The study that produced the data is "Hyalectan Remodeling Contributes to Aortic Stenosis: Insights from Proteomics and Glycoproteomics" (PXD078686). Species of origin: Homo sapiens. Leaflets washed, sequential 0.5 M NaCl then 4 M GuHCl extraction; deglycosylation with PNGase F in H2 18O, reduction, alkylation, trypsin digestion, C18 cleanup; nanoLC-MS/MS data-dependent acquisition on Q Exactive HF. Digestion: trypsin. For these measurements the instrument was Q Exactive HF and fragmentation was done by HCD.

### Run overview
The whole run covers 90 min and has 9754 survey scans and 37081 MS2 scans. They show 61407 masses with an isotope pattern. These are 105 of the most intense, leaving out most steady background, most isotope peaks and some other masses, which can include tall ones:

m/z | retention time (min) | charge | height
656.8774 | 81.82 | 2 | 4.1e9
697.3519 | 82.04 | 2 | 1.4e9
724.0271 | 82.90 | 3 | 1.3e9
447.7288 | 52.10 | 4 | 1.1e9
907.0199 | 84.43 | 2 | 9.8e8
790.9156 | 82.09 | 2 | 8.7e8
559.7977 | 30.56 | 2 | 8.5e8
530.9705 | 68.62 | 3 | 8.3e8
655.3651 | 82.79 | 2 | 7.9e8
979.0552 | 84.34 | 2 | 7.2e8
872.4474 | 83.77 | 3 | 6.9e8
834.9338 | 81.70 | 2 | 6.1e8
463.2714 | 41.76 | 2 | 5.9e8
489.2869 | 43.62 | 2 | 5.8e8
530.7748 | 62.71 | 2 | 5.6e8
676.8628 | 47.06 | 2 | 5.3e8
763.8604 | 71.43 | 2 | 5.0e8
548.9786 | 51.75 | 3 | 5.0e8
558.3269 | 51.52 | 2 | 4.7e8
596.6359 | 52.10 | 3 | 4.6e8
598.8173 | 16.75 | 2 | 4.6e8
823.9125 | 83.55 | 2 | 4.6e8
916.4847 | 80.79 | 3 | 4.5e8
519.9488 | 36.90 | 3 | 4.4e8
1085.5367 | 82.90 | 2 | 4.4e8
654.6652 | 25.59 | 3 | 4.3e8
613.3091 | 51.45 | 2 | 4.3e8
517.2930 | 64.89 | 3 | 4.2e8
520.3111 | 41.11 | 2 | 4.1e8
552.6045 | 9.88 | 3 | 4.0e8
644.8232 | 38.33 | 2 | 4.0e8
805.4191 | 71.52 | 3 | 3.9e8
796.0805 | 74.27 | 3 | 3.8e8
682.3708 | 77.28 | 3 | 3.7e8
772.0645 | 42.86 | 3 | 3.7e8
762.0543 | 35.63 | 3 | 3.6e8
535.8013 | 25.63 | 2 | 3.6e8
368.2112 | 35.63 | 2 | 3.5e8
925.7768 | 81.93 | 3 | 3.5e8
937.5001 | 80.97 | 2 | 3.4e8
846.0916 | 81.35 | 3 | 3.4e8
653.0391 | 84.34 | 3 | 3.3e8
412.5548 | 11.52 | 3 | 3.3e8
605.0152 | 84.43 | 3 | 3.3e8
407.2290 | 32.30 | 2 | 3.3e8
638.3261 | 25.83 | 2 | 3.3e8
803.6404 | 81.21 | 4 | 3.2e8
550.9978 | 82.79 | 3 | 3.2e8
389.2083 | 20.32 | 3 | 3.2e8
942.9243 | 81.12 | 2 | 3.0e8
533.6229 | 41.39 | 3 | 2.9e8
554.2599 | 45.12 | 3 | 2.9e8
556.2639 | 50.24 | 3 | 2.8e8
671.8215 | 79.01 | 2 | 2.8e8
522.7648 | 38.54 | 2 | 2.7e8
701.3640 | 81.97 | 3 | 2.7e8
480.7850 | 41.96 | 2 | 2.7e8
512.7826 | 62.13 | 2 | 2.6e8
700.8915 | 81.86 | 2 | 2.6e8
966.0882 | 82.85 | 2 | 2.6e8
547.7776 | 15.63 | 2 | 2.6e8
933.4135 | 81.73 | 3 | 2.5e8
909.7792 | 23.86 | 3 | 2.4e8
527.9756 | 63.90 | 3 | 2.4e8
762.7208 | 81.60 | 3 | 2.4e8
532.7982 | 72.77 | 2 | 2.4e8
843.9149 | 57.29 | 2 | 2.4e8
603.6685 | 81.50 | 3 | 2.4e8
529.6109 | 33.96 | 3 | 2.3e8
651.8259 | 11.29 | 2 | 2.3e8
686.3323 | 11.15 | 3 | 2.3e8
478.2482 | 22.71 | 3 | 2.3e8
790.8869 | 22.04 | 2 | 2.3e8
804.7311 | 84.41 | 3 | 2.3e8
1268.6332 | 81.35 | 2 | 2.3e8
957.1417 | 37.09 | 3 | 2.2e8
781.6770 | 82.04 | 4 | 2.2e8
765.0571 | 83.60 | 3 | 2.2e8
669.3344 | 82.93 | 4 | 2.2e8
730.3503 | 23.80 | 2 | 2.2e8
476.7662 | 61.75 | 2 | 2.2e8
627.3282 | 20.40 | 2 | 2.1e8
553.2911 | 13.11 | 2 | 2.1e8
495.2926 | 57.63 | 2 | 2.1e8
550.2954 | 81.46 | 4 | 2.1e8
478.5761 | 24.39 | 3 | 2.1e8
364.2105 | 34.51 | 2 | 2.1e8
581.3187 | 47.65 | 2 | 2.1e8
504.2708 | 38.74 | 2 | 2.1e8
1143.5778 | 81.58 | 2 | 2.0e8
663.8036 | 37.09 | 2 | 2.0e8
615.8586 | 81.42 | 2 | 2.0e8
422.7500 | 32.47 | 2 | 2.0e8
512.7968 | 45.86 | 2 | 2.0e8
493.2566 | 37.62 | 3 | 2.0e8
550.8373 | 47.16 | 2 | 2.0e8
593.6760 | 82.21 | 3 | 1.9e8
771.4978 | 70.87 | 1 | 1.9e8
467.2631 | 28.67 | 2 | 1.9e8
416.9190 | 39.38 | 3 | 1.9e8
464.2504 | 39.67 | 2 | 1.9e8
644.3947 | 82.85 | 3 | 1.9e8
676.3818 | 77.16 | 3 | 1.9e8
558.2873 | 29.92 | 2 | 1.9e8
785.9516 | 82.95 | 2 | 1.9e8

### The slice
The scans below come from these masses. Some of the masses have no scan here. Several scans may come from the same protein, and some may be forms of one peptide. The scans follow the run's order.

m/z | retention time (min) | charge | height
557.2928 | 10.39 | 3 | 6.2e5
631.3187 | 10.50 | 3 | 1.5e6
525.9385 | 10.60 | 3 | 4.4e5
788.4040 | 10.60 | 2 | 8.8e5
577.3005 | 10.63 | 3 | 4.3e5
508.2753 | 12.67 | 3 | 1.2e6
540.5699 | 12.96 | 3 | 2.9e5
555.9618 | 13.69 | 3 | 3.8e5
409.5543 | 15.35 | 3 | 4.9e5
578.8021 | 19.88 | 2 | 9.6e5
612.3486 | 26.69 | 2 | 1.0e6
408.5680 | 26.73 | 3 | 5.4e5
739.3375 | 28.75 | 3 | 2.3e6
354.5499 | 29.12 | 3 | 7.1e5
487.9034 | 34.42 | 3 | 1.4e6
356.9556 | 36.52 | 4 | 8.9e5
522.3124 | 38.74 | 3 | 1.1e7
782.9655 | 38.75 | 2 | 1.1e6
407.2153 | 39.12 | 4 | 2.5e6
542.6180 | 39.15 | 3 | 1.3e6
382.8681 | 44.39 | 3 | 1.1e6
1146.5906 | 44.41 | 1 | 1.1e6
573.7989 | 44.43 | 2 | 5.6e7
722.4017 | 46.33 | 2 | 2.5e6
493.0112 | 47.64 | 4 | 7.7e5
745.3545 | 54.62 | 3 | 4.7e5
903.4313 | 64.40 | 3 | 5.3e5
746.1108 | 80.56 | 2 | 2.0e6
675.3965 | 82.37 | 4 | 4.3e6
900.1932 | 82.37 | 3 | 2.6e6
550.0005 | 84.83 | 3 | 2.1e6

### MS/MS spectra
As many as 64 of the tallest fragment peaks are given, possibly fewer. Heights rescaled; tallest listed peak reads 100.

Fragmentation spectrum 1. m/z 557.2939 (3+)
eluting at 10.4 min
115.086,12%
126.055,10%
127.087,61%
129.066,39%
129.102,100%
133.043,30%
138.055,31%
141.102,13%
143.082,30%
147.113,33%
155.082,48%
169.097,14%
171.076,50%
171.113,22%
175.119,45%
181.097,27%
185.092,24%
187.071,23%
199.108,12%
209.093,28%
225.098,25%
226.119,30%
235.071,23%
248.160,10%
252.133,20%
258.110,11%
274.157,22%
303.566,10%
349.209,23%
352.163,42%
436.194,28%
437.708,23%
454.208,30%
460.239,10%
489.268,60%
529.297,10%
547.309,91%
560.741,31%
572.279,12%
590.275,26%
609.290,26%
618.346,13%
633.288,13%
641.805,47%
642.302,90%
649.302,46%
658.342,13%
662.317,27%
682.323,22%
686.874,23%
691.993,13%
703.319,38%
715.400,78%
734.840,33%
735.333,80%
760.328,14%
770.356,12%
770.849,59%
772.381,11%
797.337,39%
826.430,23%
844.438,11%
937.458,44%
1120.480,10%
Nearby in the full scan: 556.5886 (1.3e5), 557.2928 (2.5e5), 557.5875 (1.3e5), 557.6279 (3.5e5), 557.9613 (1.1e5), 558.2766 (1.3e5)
Rank 1: EPAPTTTKEPAPTTTK
Probability correct: 0.99
Peak annotations:
129.102 → y1-H2O
147.113 → y1
199.108 → a2
209.093 → b2-H2O
248.160 → y2
274.157 → y5++
349.209 → y3
460.239 → int TTKE
529.297 → y5-H2O
547.309 → y5
618.346 → y6
658.342 → int PTTTKE
686.874 → y13++
715.400 → y7
826.430 → b8
844.438 → y8
937.458 → b9-H2O
Probably co-isolated: HSQTIDDPQC[Carbamidomethyl]PSGTK (3+, m/z 557.59): b2 225.098, b4 454.208, y5 489.268, y6 649.302, b7 797.337

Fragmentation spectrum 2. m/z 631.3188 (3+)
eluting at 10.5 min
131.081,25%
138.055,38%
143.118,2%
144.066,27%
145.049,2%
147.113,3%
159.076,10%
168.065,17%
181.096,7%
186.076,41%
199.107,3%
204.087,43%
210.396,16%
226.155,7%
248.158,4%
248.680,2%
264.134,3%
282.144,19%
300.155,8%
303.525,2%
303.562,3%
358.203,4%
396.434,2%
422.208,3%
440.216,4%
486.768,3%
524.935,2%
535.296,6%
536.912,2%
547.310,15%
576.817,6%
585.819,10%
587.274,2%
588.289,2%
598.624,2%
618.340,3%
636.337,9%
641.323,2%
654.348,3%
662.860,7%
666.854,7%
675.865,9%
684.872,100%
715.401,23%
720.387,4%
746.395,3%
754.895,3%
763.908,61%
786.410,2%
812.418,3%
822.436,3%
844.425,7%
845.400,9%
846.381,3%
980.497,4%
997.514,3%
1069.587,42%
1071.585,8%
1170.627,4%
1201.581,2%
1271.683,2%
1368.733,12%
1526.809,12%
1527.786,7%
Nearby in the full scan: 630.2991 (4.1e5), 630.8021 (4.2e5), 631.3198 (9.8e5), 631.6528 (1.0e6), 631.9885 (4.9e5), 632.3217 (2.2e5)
Rank 1: SAPTTPKEPAPTTTK, carrying O-linked sugar of composition HexNAc1Hex1 (+365.132 Da) at an undetermined site
Probability correct: 0.90
Peak annotations:
131.081 → a2
138.055 → ox HexNAc fragment
144.066 → ox HexNAc fragment
147.113 → y1
159.076 → b2
168.065 → ox HexNAc-2H2O
181.096 → int PT-H2O
186.076 → ox HexNAc-H2O
199.107 → int PT
204.087 → ox HexNAc
226.155 → int PK
248.158 → y2
282.144 → int PTT-H2O
300.155 → int PTT
358.203 → y7++
440.216 → b5-H2O
486.768 → y9++
535.296 → y10++
547.310 → y5
576.817 → y11-H2O++
585.819 → y11++
618.340 → y6
636.337 → y12++
654.348 → int PTTPKE
675.865 → y13-H2O++
684.872 → y13++
715.401 → y7
720.387 → y14++
763.908 → Y0++
812.418 → b8
844.425 → y8
980.497 → b10
1069.587 → y10
1170.627 → y11
1271.683 → y12
1368.733 → y13
1526.809 → Y0

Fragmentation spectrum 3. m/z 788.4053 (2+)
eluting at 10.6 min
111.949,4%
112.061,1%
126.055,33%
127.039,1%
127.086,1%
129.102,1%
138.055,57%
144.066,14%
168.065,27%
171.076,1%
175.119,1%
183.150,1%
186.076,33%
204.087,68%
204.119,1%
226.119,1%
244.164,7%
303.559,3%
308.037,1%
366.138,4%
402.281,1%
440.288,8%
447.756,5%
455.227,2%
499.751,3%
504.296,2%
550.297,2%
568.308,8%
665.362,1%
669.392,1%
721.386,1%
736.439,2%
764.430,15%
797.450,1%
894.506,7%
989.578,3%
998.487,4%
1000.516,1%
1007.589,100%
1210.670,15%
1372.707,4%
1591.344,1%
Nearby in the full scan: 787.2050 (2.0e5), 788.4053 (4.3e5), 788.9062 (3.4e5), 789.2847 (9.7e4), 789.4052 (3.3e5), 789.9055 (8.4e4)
Rank 1: IPQT[Glycan:O-HexNAc2Hex1]QPVPK
Probability correct: 0.90
Peak annotations:
129.102 → y1-H2O
138.055 → ox HexNAc fragment
144.066 → ox HexNAc fragment
168.065 → ox HexNAc-2H2O
183.150 → a2
186.076 → ox HexNAc-H2O
204.087 → ox HexNAc
226.119 → int PQ
244.164 → y2
366.138 → ox HexHexNAc
440.288 → y4
447.756 → y8++
455.227 → int PQTQ
504.296 → Y0++
550.297 → b5-H2O
568.308 → b5
665.362 → b6
669.392 → y6
736.439 → a7
764.430 → b7
797.450 → y7
894.506 → y8
1007.589 → Y0
1210.670 → Y1

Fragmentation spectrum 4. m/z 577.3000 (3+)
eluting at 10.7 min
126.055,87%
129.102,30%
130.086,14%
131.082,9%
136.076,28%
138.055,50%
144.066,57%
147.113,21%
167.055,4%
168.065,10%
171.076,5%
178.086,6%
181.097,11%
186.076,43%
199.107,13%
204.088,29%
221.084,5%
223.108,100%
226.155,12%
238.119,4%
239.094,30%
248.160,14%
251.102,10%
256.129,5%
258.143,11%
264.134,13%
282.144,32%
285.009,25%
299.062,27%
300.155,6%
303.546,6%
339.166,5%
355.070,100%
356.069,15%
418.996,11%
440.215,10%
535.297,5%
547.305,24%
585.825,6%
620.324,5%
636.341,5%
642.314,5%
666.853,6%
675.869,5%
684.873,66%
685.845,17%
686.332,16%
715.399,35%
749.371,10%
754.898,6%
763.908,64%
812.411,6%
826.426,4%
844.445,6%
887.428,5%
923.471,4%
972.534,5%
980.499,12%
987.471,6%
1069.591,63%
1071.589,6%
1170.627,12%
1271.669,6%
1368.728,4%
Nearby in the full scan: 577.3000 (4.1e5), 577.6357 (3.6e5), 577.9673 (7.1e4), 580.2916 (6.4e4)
Rank 1: SAPTTPKEPAPTTTK, carrying O-linked sugar of composition HexNAc1 (+203.079 Da) at an undetermined site
Probability correct: 0.90
Peak annotations:
129.102 → y1-H2O
130.086 → y1-NH3
131.082 → a2
138.055 → ox HexNAc fragment
144.066 → ox HexNAc fragment
147.113 → y1
168.065 → ox HexNAc-2H2O
181.097 → int PT-H2O
186.076 → ox HexNAc-H2O
199.107 → int PT
204.088 → ox HexNAc
226.155 → int PK
238.119 → b3-H2O
248.160 → y2
256.129 → b3
258.143 → int KE
282.144 → int PTT-H2O
300.155 → int PTT
339.166 → b4-H2O
440.215 → b5-H2O
535.297 → y10++
547.305 → y5
585.825 → y11++
636.341 → y12++
675.869 → y13-H2O++
684.873 → y13++
715.399 → y7
763.908 → Y0++
812.411 → b8
826.426 → y8-H2O
844.445 → y8
972.534 → y9
980.499 → b10
1069.591 → y10
1170.627 → y11
1271.669 → y12
1368.728 → y13

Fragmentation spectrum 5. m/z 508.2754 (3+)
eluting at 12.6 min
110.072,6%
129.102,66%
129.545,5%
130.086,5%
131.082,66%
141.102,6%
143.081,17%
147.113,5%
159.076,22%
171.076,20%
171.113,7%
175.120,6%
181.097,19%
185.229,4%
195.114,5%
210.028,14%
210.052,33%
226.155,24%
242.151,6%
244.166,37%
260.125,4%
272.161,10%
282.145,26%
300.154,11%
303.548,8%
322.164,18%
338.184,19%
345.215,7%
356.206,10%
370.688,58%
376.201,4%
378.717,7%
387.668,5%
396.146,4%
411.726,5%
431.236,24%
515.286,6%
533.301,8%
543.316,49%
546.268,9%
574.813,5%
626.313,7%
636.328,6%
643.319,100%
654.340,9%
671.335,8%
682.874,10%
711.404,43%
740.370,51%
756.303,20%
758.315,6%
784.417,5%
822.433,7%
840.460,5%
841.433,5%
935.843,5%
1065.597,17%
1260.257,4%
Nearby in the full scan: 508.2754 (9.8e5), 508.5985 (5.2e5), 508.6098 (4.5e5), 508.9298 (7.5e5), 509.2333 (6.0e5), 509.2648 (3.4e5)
Rank 1: SAPTTPKEPAPTTPK
Probability correct: 0.99
Peak annotations:
129.102 → y1-H2O
130.086 → y1-NH3
131.082 → a2
147.113 → y1
159.076 → b2
226.155 → y2-H2O
244.166 → y2
272.161 → y5++
282.145 → int PTT-H2O
300.154 → int PTT
345.215 → y3
356.206 → y7++
411.726 → y8-H2O++
533.301 → y10++
543.316 → y5
574.813 → y11-H2O++
682.874 → y13++
711.404 → y7
822.433 → y8-H2O
1065.597 → y10

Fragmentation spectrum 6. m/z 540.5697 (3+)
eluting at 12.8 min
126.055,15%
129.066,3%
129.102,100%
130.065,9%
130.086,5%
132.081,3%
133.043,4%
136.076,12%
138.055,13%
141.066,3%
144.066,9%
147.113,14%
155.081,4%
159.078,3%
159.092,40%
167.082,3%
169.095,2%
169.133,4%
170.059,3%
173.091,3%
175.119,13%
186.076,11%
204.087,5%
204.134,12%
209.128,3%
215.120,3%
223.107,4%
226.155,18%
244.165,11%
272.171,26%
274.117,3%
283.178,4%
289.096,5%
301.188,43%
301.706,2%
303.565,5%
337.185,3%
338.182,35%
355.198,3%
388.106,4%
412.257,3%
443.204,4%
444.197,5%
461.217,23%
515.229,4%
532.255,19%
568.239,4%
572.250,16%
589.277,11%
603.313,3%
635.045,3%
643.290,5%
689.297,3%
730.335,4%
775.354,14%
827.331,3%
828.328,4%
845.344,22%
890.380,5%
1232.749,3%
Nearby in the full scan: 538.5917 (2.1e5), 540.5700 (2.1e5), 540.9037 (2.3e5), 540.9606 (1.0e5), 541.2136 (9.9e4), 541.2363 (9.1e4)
Rank 1: KPEC[Carbamidomethyl]QSDWQC[Carbamidomethyl]PGK
Probability correct: 0.99
Peak annotations:
129.102 → y1-H2O
130.086 → y1-NH3
133.043 → C(cam) immonium
147.113 → y1
155.081 → int PG
159.092 → W immonium
169.095 → b3-H2O++
204.134 → y2
209.128 → b2-NH3
226.155 → b2
283.178 → y3-H2O
289.096 → int C[Carbamidomethyl]Q
301.188 → y3
337.185 → b3-H2O
355.198 → b3
443.204 → y4-H2O
461.217 → y4
515.229 → b4
572.250 → y5-NH3
589.277 → y5
643.290 → b5
775.354 → y6
827.331 → b7-H2O
845.344 → b7
890.380 → y7

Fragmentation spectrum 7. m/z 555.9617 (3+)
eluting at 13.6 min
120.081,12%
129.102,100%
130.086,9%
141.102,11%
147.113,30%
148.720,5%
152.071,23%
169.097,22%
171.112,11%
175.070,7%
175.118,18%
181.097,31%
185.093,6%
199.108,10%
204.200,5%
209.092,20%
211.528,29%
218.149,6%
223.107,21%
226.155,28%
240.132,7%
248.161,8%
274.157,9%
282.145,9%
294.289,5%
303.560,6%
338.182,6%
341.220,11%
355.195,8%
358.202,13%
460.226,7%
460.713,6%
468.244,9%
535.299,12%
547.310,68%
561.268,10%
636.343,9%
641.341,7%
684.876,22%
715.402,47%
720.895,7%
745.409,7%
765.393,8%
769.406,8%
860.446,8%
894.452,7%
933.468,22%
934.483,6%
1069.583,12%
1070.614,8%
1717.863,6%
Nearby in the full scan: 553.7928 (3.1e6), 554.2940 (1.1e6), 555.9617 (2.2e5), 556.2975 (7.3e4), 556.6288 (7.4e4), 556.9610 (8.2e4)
Rank 1: EPAPTTPKEPAPTTTK
Probability correct: 0.90
Peak annotations:
129.102 → y1-H2O
130.086 → y1-NH3
147.113 → y1
199.108 → a2
209.092 → b2-H2O
248.161 → y2
274.157 → y5++
355.195 → int PKE
358.202 → y7++
468.244 → int PAPTT
535.299 → y10++
547.310 → y5
636.343 → y12++
684.876 → y13++
715.402 → y7
933.468 → b9-H2O
1069.583 → y10

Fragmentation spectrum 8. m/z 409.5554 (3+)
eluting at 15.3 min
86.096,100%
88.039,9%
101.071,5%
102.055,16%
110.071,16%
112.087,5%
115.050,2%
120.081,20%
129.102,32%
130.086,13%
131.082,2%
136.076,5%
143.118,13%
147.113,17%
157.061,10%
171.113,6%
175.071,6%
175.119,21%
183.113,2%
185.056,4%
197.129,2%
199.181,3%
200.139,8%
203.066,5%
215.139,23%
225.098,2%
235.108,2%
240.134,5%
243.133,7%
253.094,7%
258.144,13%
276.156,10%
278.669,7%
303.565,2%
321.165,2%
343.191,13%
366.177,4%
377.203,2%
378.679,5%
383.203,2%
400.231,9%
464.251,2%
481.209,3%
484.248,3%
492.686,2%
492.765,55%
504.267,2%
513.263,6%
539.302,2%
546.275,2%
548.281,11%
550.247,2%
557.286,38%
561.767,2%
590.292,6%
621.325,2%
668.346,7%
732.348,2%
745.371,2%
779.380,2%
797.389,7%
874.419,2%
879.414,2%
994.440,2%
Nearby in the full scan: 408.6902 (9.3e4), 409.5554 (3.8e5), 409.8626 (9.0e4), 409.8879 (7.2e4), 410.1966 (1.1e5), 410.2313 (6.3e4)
Rank 1: LEGLEERPQR
Probability correct: 0.99
Peak annotations:
86.096 → L/I immonium
101.071 → Q immonium
102.055 → E immonium
112.087 → R-NH3 immonium
143.118 → int GL-CO
171.113 → int GL
175.119 → y1
215.139 → a2
243.133 → b2
278.669 → y4++
343.191 → y5++
383.203 → y3-NH3
400.231 → y3
464.251 → y7++
484.248 → y8-NH3++
492.765 → y8++
539.302 → y4-NH3
548.281 → y9-H2O++
557.286 → y9++
668.346 → y5-NH3
797.389 → y6-NH3

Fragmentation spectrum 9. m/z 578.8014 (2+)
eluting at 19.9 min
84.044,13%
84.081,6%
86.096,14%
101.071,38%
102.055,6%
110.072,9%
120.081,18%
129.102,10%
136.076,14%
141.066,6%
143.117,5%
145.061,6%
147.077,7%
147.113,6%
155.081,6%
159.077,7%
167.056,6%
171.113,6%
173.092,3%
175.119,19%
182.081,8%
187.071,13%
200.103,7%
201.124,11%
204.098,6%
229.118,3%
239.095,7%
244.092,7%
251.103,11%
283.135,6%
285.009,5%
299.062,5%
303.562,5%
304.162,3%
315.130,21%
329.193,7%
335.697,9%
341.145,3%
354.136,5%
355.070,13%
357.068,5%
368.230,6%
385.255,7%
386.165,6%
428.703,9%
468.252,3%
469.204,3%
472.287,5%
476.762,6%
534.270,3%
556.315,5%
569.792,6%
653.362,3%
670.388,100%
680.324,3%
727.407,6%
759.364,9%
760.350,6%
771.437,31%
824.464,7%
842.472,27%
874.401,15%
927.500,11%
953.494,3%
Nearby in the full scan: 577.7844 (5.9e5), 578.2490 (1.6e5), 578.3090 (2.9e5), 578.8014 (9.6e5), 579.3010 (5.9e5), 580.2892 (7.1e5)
Rank 1: ADQATPTSPIR
Probability correct: 0.99
Peak annotations:
84.044 → Q-NH3 immonium
86.096 → L/I immonium
101.071 → Q immonium
155.081 → int AT-H2O
159.077 → a2
173.092 → int AT
175.119 → y1
187.071 → b2
200.103 → int QA
244.092 → int DQ
315.130 → b3
335.697 → y6++
368.230 → y3-NH3
385.255 → y3
386.165 → b4
469.204 → b5-H2O
472.287 → y4
476.762 → y9-H2O++
569.792 → precursor-H2O++
653.362 → y6-NH3
670.388 → y6
771.437 → y7
824.464 → y8-H2O
842.472 → y8

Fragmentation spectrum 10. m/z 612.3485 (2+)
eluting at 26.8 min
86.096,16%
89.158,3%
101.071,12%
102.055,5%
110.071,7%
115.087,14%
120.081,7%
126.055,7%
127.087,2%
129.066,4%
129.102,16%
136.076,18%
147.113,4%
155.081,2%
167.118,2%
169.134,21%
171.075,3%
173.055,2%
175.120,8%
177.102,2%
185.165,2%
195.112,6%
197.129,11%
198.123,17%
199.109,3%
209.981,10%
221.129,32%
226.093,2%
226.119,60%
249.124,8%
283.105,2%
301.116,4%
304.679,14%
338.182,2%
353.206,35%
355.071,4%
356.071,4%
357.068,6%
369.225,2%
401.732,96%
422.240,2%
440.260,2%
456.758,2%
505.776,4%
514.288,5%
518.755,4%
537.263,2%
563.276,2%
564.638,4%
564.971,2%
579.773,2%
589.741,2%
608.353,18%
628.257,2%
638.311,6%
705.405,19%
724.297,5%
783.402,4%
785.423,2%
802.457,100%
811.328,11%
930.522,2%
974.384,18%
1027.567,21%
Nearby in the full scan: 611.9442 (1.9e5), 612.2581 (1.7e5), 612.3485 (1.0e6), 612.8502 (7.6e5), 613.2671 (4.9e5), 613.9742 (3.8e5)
Rank 1: PVPQPPPAAPPR
Probability correct: 0.99
Peak annotations:
101.071 → Q immonium
167.118 → int PP-CO
169.134 → a2
175.120 → y1
195.112 → int PP
197.129 → b2
198.123 → int PQ-CO
226.119 → int PQ
304.679 → y6++
353.206 → y7++
369.225 → y3
401.732 → y8++
422.240 → b4
440.260 → y4
505.776 → y10-NH3++
514.288 → y10++
608.353 → y6
705.405 → y7
785.423 → y8-NH3
802.457 → y8
930.522 → y9
1027.567 → y10

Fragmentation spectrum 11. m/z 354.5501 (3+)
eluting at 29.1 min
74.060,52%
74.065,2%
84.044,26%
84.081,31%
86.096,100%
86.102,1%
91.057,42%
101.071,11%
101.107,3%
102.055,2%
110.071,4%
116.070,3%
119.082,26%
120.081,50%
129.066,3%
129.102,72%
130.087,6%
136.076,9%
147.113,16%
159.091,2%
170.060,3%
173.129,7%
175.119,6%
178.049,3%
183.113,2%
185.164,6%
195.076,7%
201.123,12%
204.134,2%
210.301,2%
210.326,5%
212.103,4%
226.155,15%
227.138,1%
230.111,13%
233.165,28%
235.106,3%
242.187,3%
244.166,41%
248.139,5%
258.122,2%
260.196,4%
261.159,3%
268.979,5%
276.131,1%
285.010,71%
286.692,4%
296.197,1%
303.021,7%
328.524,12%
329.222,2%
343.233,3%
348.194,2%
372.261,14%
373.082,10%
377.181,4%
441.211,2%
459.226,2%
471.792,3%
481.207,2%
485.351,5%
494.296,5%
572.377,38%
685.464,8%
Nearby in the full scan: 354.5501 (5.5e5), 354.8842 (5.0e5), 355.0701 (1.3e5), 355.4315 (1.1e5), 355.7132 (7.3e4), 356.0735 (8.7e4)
Rank 1: TQFISLKPK
Probability correct: 0.99
Peak annotations:
74.060 → y1++
84.044 → Q-NH3 immonium
84.081 → K-NH3 immonium
86.096 → L/I immonium
101.071 → Q immonium
101.107 → K immonium
120.081 → F immonium
129.102 → y1-H2O
130.087 → y1-NH3
147.113 → y1
173.129 → int IS-CO
183.113 → int IS-H2O
201.123 → int IS
212.103 → b2-H2O
226.155 → y2-H2O
227.138 → y2-NH3
230.111 → b2
233.165 → int FI-CO
242.187 → int LK
244.166 → y2
261.159 → int FI
286.692 → y5++
343.233 → y6++
348.194 → int FIS
372.261 → y3
377.181 → b3
471.792 → y8-H2O++
572.377 → y5
685.464 → y6

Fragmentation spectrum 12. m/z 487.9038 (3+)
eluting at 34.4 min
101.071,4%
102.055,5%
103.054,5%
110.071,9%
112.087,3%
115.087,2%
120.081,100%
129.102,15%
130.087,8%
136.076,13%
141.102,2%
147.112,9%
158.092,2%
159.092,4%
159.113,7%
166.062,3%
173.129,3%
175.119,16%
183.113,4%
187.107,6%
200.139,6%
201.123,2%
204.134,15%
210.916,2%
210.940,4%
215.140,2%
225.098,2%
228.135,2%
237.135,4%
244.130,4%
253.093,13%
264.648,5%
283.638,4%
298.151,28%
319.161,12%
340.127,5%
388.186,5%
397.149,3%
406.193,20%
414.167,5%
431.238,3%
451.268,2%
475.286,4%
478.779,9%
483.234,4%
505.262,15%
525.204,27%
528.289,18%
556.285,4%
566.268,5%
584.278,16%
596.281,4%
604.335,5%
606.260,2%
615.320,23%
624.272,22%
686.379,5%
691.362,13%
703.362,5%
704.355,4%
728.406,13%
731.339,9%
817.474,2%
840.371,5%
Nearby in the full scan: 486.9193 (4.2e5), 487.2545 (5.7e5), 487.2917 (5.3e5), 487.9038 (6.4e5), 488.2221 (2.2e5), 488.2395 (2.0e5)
Rank 1: DHSGQVFSVVSN[Deamidated]GK
Probability correct: 0.99
Peak annotations:
101.071 → Q immonium
110.071 → H immonium
120.081 → F immonium
129.102 → y1-H2O
130.087 → y1-NH3
147.112 → y1
187.107 → y2-NH3
200.139 → int QV-CO
204.134 → y2
225.098 → a2
228.135 → int QV
244.130 → y5-H2O++
253.093 → b2
319.161 → y3
340.127 → b3
388.186 → y4-H2O
397.149 → b4
406.193 → y4
505.262 → y5
525.204 → b5
596.281 → a6
604.335 → y6
606.260 → b6-H2O
624.272 → b6
691.362 → y7
840.371 → b8-H2O

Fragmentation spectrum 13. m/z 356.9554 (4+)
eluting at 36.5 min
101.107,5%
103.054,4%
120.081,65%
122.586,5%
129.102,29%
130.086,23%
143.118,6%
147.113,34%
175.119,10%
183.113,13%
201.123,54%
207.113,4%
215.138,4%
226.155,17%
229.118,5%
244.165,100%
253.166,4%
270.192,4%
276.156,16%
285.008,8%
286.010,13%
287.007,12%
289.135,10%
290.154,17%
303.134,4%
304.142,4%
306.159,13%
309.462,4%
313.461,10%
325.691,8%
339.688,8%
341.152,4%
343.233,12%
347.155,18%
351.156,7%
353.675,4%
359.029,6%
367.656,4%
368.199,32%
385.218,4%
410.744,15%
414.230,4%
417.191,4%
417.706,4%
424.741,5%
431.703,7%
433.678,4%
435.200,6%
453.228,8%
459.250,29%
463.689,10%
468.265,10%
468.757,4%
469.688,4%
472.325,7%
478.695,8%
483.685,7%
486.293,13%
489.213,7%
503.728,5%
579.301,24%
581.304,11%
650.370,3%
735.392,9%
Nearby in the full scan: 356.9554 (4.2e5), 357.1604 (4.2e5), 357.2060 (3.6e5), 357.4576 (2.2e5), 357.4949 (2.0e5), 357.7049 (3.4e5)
Rank 1: LRN[Deamidated]GHVGISFVPK
Probability correct: 0.98
Peak annotations:
101.107 → K immonium
120.081 → F immonium
122.586 → y2++
129.102 → y1-H2O
130.086 → y1-NH3
147.113 → y1
183.113 → int IS-H2O
201.123 → int IS
226.155 → y2-H2O
244.165 → y2
253.166 → b2-NH3
270.192 → b2
290.154 → b5++
339.688 → b6++
343.233 → y3
368.199 → b7++
385.218 → b3
424.741 → b8++
459.250 → b9-H2O++
579.301 → b5
735.392 → b7

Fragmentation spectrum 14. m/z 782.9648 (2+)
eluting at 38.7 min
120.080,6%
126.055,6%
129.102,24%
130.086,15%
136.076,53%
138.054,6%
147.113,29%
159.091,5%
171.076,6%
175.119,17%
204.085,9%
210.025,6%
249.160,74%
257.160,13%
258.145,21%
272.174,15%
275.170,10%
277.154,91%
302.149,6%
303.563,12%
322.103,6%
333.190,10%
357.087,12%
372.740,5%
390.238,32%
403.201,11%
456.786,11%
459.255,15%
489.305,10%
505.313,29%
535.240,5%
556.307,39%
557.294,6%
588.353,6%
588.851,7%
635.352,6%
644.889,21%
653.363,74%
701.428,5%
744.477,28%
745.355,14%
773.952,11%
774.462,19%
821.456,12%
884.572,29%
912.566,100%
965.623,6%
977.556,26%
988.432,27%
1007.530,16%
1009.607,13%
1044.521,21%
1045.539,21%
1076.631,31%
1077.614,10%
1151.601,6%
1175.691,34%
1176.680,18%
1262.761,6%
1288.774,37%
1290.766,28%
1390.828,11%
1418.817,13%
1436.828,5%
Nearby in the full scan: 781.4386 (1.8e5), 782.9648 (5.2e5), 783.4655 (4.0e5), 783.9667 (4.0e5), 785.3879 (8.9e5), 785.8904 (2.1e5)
Rank 1: YLIVVRPAPPPSQK
Probability correct: 0.99
Peak annotations:
129.102 → y1-H2O
130.086 → y1-NH3
136.076 → Y immonium
147.113 → y1
249.160 → a2
257.160 → y2-H2O
258.145 → y2-NH3
275.170 → y2
277.154 → b2
390.238 → b3
456.786 → b8++
459.255 → y4
489.305 → b4
505.313 → b9++
556.307 → y5
588.353 → y11++
588.851 → y11++ M+1
635.352 → y6-H2O
644.889 → y12++
653.363 → y6
701.428 → y13++
744.477 → b6
773.952 → precursor-H2O++
774.462 → precursor-NH3++
821.456 → y8
884.572 → a8
912.566 → b8
977.556 → y9
1009.607 → b9
1076.631 → y10
1175.691 → y11
1262.761 → a12
1288.774 → y12
1290.766 → b12
1390.828 → a13
1418.817 → b13

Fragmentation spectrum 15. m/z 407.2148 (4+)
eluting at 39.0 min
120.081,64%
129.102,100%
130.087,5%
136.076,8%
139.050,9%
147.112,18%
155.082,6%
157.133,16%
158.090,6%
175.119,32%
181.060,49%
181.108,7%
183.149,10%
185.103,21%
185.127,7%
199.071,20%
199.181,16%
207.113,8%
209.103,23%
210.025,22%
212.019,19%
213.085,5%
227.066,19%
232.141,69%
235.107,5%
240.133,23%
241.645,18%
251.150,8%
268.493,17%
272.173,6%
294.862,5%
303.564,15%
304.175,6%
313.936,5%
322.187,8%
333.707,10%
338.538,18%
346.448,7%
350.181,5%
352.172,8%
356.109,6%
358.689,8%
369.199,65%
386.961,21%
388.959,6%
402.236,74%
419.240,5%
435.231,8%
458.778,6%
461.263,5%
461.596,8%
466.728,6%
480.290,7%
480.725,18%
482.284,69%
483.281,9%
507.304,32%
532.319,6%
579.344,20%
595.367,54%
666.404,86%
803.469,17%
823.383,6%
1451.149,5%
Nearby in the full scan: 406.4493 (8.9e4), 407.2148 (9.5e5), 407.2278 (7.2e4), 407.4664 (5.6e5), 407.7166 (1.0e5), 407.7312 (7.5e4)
Rank 1: [Gln->pyro-Glu]-QDEEKPLHALLHGR
Probability correct: 0.99
Peak annotations:
157.133 → int AL-CO
158.090 → y1-NH3
175.119 → y1
181.108 → int HA-CO
185.103 → y3++
185.127 → int AL
199.071 → a2
209.103 → int HA
227.066 → b2
232.141 → y2
241.645 → y4++
251.150 → int LH
268.493 → y7+++
322.187 → int LHA
333.707 → y6++
338.538 → y9+++
352.172 → y3-NH3
356.109 → b3
369.199 → y3
402.236 → y7++
419.240 → int PLHA
458.778 → y8++
480.725 → b8++
482.284 → y4
507.304 → y9++
595.367 → y5
666.404 → y6
803.469 → y7
823.383 → b7

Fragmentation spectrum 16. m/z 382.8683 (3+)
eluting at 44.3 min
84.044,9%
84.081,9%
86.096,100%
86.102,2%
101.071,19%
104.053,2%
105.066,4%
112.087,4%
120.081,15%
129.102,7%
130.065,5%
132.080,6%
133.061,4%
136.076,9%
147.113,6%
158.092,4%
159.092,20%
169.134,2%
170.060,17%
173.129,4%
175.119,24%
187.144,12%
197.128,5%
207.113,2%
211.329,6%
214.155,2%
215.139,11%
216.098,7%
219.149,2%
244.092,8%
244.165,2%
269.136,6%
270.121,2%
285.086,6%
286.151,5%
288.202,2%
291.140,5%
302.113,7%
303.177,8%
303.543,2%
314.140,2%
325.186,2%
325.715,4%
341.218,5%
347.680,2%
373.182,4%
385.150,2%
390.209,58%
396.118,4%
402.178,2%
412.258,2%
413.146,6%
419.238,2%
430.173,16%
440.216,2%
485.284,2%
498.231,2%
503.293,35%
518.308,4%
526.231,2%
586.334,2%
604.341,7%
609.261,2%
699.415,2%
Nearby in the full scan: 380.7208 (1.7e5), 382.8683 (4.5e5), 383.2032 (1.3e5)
Rank 1: WDQLTLSQR
Probability correct: 0.99
Peak annotations:
84.044 → Q-NH3 immonium
86.096 → L/I immonium
101.071 → Q immonium
112.087 → R-NH3 immonium
158.092 → y1-NH3
159.092 → W immonium
175.119 → y1
187.144 → int LT-CO
197.128 → int LT-H2O
215.139 → int LT
216.098 → int SQ
244.092 → int DQ
286.151 → y2-NH3
302.113 → b2
303.177 → y2
373.182 → y3-NH3
390.209 → y3
402.178 → a3
413.146 → b3-NH3
430.173 → b3
485.284 → y4-H2O
503.293 → y4
526.231 → b4-NH3
586.334 → y5-H2O
604.341 → y5
699.415 → y6-H2O

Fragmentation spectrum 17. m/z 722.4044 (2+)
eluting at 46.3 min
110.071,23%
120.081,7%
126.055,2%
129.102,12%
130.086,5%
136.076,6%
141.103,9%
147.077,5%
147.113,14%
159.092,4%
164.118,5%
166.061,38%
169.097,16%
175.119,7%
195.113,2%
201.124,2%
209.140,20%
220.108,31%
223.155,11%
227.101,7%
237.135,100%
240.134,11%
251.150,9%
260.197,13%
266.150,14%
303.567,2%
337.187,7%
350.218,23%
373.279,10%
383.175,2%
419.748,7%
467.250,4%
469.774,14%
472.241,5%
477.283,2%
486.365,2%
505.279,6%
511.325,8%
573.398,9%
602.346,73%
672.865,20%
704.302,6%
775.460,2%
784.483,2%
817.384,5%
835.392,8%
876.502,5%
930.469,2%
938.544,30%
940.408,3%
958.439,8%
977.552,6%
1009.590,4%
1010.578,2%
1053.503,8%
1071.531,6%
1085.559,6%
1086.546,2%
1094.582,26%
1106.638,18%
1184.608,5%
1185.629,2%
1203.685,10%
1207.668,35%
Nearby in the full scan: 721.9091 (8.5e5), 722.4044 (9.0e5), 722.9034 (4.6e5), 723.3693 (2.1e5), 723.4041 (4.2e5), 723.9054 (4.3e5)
Rank 1: VHIN[Deamidated]TTSDSILLK isolated at M+2
Probability correct: 0.80
Competing matches: VHINTTSDSILLK isolated at M+3, probability 0.05
Peak annotations for the first candidate:
110.071 → H immonium
129.102 → y1-H2O
130.086 → y1-NH3
147.113 → y1
209.140 → a2
237.135 → b2
260.197 → y2
350.218 → b3
373.279 → y3
486.365 → y4
573.398 → y5
775.460 → y7
876.502 → y8
977.552 → y9

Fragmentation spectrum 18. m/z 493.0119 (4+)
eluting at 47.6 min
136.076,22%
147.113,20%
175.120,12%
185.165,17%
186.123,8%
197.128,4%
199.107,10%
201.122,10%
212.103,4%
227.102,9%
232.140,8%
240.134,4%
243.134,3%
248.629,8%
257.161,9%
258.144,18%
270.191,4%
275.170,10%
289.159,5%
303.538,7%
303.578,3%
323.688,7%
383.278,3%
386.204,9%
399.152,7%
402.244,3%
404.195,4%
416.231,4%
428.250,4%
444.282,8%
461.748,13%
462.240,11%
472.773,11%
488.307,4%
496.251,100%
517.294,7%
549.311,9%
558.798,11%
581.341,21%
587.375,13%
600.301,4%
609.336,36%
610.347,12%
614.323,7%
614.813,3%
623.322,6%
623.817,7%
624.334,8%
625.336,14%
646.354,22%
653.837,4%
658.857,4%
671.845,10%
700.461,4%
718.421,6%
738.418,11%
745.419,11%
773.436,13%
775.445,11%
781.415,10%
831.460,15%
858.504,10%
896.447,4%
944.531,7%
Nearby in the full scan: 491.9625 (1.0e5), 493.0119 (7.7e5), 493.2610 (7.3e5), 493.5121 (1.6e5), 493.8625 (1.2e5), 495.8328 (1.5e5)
Rank 1: EDLRLPEGDLGKEIEQK
Probability correct: 0.99
Peak annotations:
147.113 → y1
186.123 → int GK
199.107 → int PE-CO
227.102 → int PE
243.134 → int EI
248.629 → b4-H2O++
257.161 → y2-H2O
258.144 → y2-NH3
270.191 → int LR
275.170 → y2
383.278 → int LRL
386.204 → y3-H2O
399.152 → int PEGD
416.231 → y7++
428.250 → int LGKE
472.773 → y8++
496.251 → b4-H2O
517.294 → y4
558.798 → y10++
609.336 → b5-H2O
623.322 → y11++
653.837 → b12-NH3++
671.845 → y12++
831.460 → y7
944.531 → y8

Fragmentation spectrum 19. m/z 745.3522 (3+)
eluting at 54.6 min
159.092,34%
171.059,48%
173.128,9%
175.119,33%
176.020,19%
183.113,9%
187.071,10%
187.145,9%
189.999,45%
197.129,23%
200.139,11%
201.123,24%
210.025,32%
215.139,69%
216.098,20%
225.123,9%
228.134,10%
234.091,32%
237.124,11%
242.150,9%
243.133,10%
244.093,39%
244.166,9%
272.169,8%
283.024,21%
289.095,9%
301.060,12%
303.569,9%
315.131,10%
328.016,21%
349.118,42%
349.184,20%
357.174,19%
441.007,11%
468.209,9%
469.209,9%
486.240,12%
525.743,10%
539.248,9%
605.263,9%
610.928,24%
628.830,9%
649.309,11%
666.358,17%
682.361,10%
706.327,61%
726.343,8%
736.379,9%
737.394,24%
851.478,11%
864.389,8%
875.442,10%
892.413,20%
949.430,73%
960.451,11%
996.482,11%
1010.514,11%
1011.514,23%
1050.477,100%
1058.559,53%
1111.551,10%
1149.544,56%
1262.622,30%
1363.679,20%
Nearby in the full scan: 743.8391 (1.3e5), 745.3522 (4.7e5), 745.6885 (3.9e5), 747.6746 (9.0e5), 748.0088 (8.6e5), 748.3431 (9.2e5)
Rank 1: ELNQ[Deamidated]AGQETLVTGWGYHSSR
Probability correct: 0.50
Competing matches: ELN[Deamidated]QAGQETLVTGWGYHSSR, probability 0.40; ELNQAGQ[Deamidated]ETLVTGWGYHSSR, probability 0.05
Peak annotations for the first candidate:
159.092 → W immonium
173.128 → int VT-CO
175.119 → y1
183.113 → int VT-H2O
200.139 → int LN-CO
201.123 → int VT
215.139 → a2
216.098 → int NQ[Deamidated]-CO
225.123 → b2-H2O
228.134 → int LN
243.133 → b2
244.093 → int NQ[Deamidated]
315.131 → int NQ[Deamidated]A
349.184 → y3
357.174 → b3
468.209 → b4-H2O
469.209 → y4-NH3
486.240 → y4
525.743 → y9++
539.248 → b5-H2O
649.309 → y5
706.327 → y6
892.413 → y7
949.430 → y8
996.482 → y18++
1050.477 → y9
1149.544 → y10
1262.622 → y11
1363.679 → y12

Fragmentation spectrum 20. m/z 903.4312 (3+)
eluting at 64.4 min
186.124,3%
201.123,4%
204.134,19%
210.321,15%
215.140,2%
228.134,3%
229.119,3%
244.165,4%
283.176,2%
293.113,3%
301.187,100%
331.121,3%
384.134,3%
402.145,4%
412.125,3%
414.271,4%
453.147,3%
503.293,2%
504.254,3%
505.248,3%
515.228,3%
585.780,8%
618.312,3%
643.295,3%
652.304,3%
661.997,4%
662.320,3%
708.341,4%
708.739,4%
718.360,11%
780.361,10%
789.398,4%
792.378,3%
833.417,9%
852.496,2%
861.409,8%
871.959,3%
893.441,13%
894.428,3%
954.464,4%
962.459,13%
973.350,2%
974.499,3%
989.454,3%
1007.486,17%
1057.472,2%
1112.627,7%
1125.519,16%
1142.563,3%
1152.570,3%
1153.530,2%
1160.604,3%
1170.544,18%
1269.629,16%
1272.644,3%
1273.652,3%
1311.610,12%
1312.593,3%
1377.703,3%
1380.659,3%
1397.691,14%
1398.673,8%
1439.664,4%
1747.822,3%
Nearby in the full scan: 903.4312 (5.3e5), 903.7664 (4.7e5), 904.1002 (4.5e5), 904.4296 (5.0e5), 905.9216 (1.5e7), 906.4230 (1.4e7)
Rank 1: GEIGGHTQINYVQWYEC[Carbamidomethyl]GTTIPGK
Probability correct: 0.99
Peak annotations:
186.124 → y2-H2O
204.134 → y2
215.140 → int TI
228.134 → int IN
283.176 → y3-H2O
293.113 → int YE
301.187 → y3
414.271 → y4
504.254 → b10++
585.780 → b11++
652.304 → b7
780.361 → b8
792.378 → b14++
833.417 → y8
893.441 → b9
962.459 → y9
1007.486 → b10
1125.519 → y10
1142.563 → a11
1153.530 → b11-NH3
1170.544 → b11
1269.629 → b12
1311.610 → y11
1380.659 → b13-NH3
1397.691 → b13
1439.664 → y12

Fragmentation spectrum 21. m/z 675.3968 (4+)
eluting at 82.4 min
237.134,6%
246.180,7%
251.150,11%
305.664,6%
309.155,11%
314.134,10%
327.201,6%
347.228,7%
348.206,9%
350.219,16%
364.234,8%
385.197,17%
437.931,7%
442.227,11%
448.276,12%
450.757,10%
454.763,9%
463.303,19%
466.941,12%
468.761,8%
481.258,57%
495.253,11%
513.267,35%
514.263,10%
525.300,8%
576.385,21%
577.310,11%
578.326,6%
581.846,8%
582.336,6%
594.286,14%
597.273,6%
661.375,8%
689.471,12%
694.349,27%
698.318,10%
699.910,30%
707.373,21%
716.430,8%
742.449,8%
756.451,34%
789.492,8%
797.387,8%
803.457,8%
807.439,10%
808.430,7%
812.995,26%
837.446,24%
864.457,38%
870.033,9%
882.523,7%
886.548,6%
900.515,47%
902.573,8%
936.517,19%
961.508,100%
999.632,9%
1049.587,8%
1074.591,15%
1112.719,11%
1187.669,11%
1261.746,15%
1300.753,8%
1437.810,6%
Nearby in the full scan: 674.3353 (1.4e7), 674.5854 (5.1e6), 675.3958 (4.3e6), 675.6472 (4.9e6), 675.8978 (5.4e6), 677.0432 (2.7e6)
Rank 1: SPEKAPLGGVILVHLIIPGLN[Deamidated]ETTVK isolated at M+2
Probability correct: 0.85
Peak annotations:
246.180 → y2
305.664 → b6++
314.134 → b3
327.201 → int LGGV
347.228 → y3
350.219 → int LVH
364.234 → int HLI
442.227 → b4
448.276 → y4
463.303 → int ILVH
466.941 → b14+++
468.761 → b10++
495.253 → b5-H2O
513.267 → b5
525.300 → b11++
577.310 → y5
581.846 → b12++
699.910 → b14++
756.451 → b15++
812.995 → b16++
837.446 → b9
936.517 → b10
1049.587 → b11
1261.746 → b13

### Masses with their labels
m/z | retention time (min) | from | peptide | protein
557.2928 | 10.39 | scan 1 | EPAPTTTKEPAPTTTK | PRG4
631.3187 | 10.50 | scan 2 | SAPTTPKEPAPTTTK + O-linked sugar of composition HexNAc1Hex1 (+365.132 Da) (site open) | PRG4
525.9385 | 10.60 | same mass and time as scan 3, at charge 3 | IPQT[Glycan:O-HexNAc2Hex1]QPVPK | ABI3BP
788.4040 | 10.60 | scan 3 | IPQT[Glycan:O-HexNAc2Hex1]QPVPK | ABI3BP
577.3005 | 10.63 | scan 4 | SAPTTPKEPAPTTTK + O-linked sugar of composition HexNAc1 (+203.079 Da) (site open) | PRG4
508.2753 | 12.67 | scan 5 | SAPTTPKEPAPTTPK | PRG4
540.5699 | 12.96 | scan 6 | KPEC[Carbamidomethyl]QSDWQC[Carbamidomethyl]PGK | SLPI
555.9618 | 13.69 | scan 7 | EPAPTTPKEPAPTTTK | PRG4
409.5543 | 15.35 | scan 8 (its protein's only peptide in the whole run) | LEGLEERPQR | PSMA1 (rests on one peptide)
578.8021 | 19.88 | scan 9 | ADQATPTSPIR | FLNA
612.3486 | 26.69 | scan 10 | PVPQPPPAAPPR | ANGPTL2
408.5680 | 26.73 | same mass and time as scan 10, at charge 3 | PVPQPPPAAPPR | ANGPTL2
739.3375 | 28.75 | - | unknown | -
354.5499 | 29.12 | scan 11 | TQFISLKPK | ABI3BP
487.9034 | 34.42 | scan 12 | DHSGQVFSVVSN[Deamidated]GK | THBS1
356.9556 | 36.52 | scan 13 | LRN[Deamidated]GHVGISFVPK | FLNA
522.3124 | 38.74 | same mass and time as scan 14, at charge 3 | YLIVVRPAPPPSQK | ABI3BP
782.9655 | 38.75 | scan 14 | YLIVVRPAPPPSQK | ABI3BP
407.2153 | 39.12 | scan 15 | [Gln->pyro-Glu]-QDEEKPLHALLHGR | IGFBP5
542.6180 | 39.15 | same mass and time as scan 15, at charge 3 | [Gln->pyro-Glu]-QDEEKPLHALLHGR | IGFBP5
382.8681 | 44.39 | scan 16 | WDQLTLSQR | TIMP3
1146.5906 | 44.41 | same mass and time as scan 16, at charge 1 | WDQLTLSQR | TIMP3
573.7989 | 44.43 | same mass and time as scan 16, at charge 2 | WDQLTLSQR | TIMP3
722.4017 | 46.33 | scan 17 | VHIN[Deamidated]TTSDSILLK isolated at M+2 (uncertain) | ABI3BP
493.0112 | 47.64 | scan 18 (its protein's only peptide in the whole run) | EDLRLPEGDLGKEIEQK | EIF5A (or a close relative) (rests on one peptide)
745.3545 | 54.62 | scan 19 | ELNQ[Deamidated]AGQETLVTGWGYHSSR (site uncertain) | PROC
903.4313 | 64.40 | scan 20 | GEIGGHTQINYVQWYEC[Carbamidomethyl]GTTIPGK | ABI3BP
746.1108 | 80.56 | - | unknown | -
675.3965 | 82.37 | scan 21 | SPEKAPLGGVILVHLIIPGLN[Deamidated]ETTVK isolated at M+2 | ABI3BP
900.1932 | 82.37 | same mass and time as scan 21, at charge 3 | SPEKAPLGGVILVHLIIPGLN[Deamidated]ETTVK isolated at M+2 | ABI3BP
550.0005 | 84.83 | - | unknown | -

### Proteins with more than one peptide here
- Scans 1, 2, 4, 5 and 7: 4 peptides of Proteoglycan 4 (PRG4, Q92954). These scans cover residues 373-387 and 403-441 of its 1404 residues.
- Scans 3, 11, 14, 17, 20 and 21: 6 peptides of Target of Nesh-SH3 (ABI3BP, Q7Z7G0). These scans cover residues 34-46, 92-105, 261-286, 505-513, 545-553 and 1044-1067 of its 1068 residues.
- Scans 9 and 13: 2 peptides of Filamin-A (FLNA, P21333). These scans cover residues 853-863 and 2002-2014 of its 2647 residues.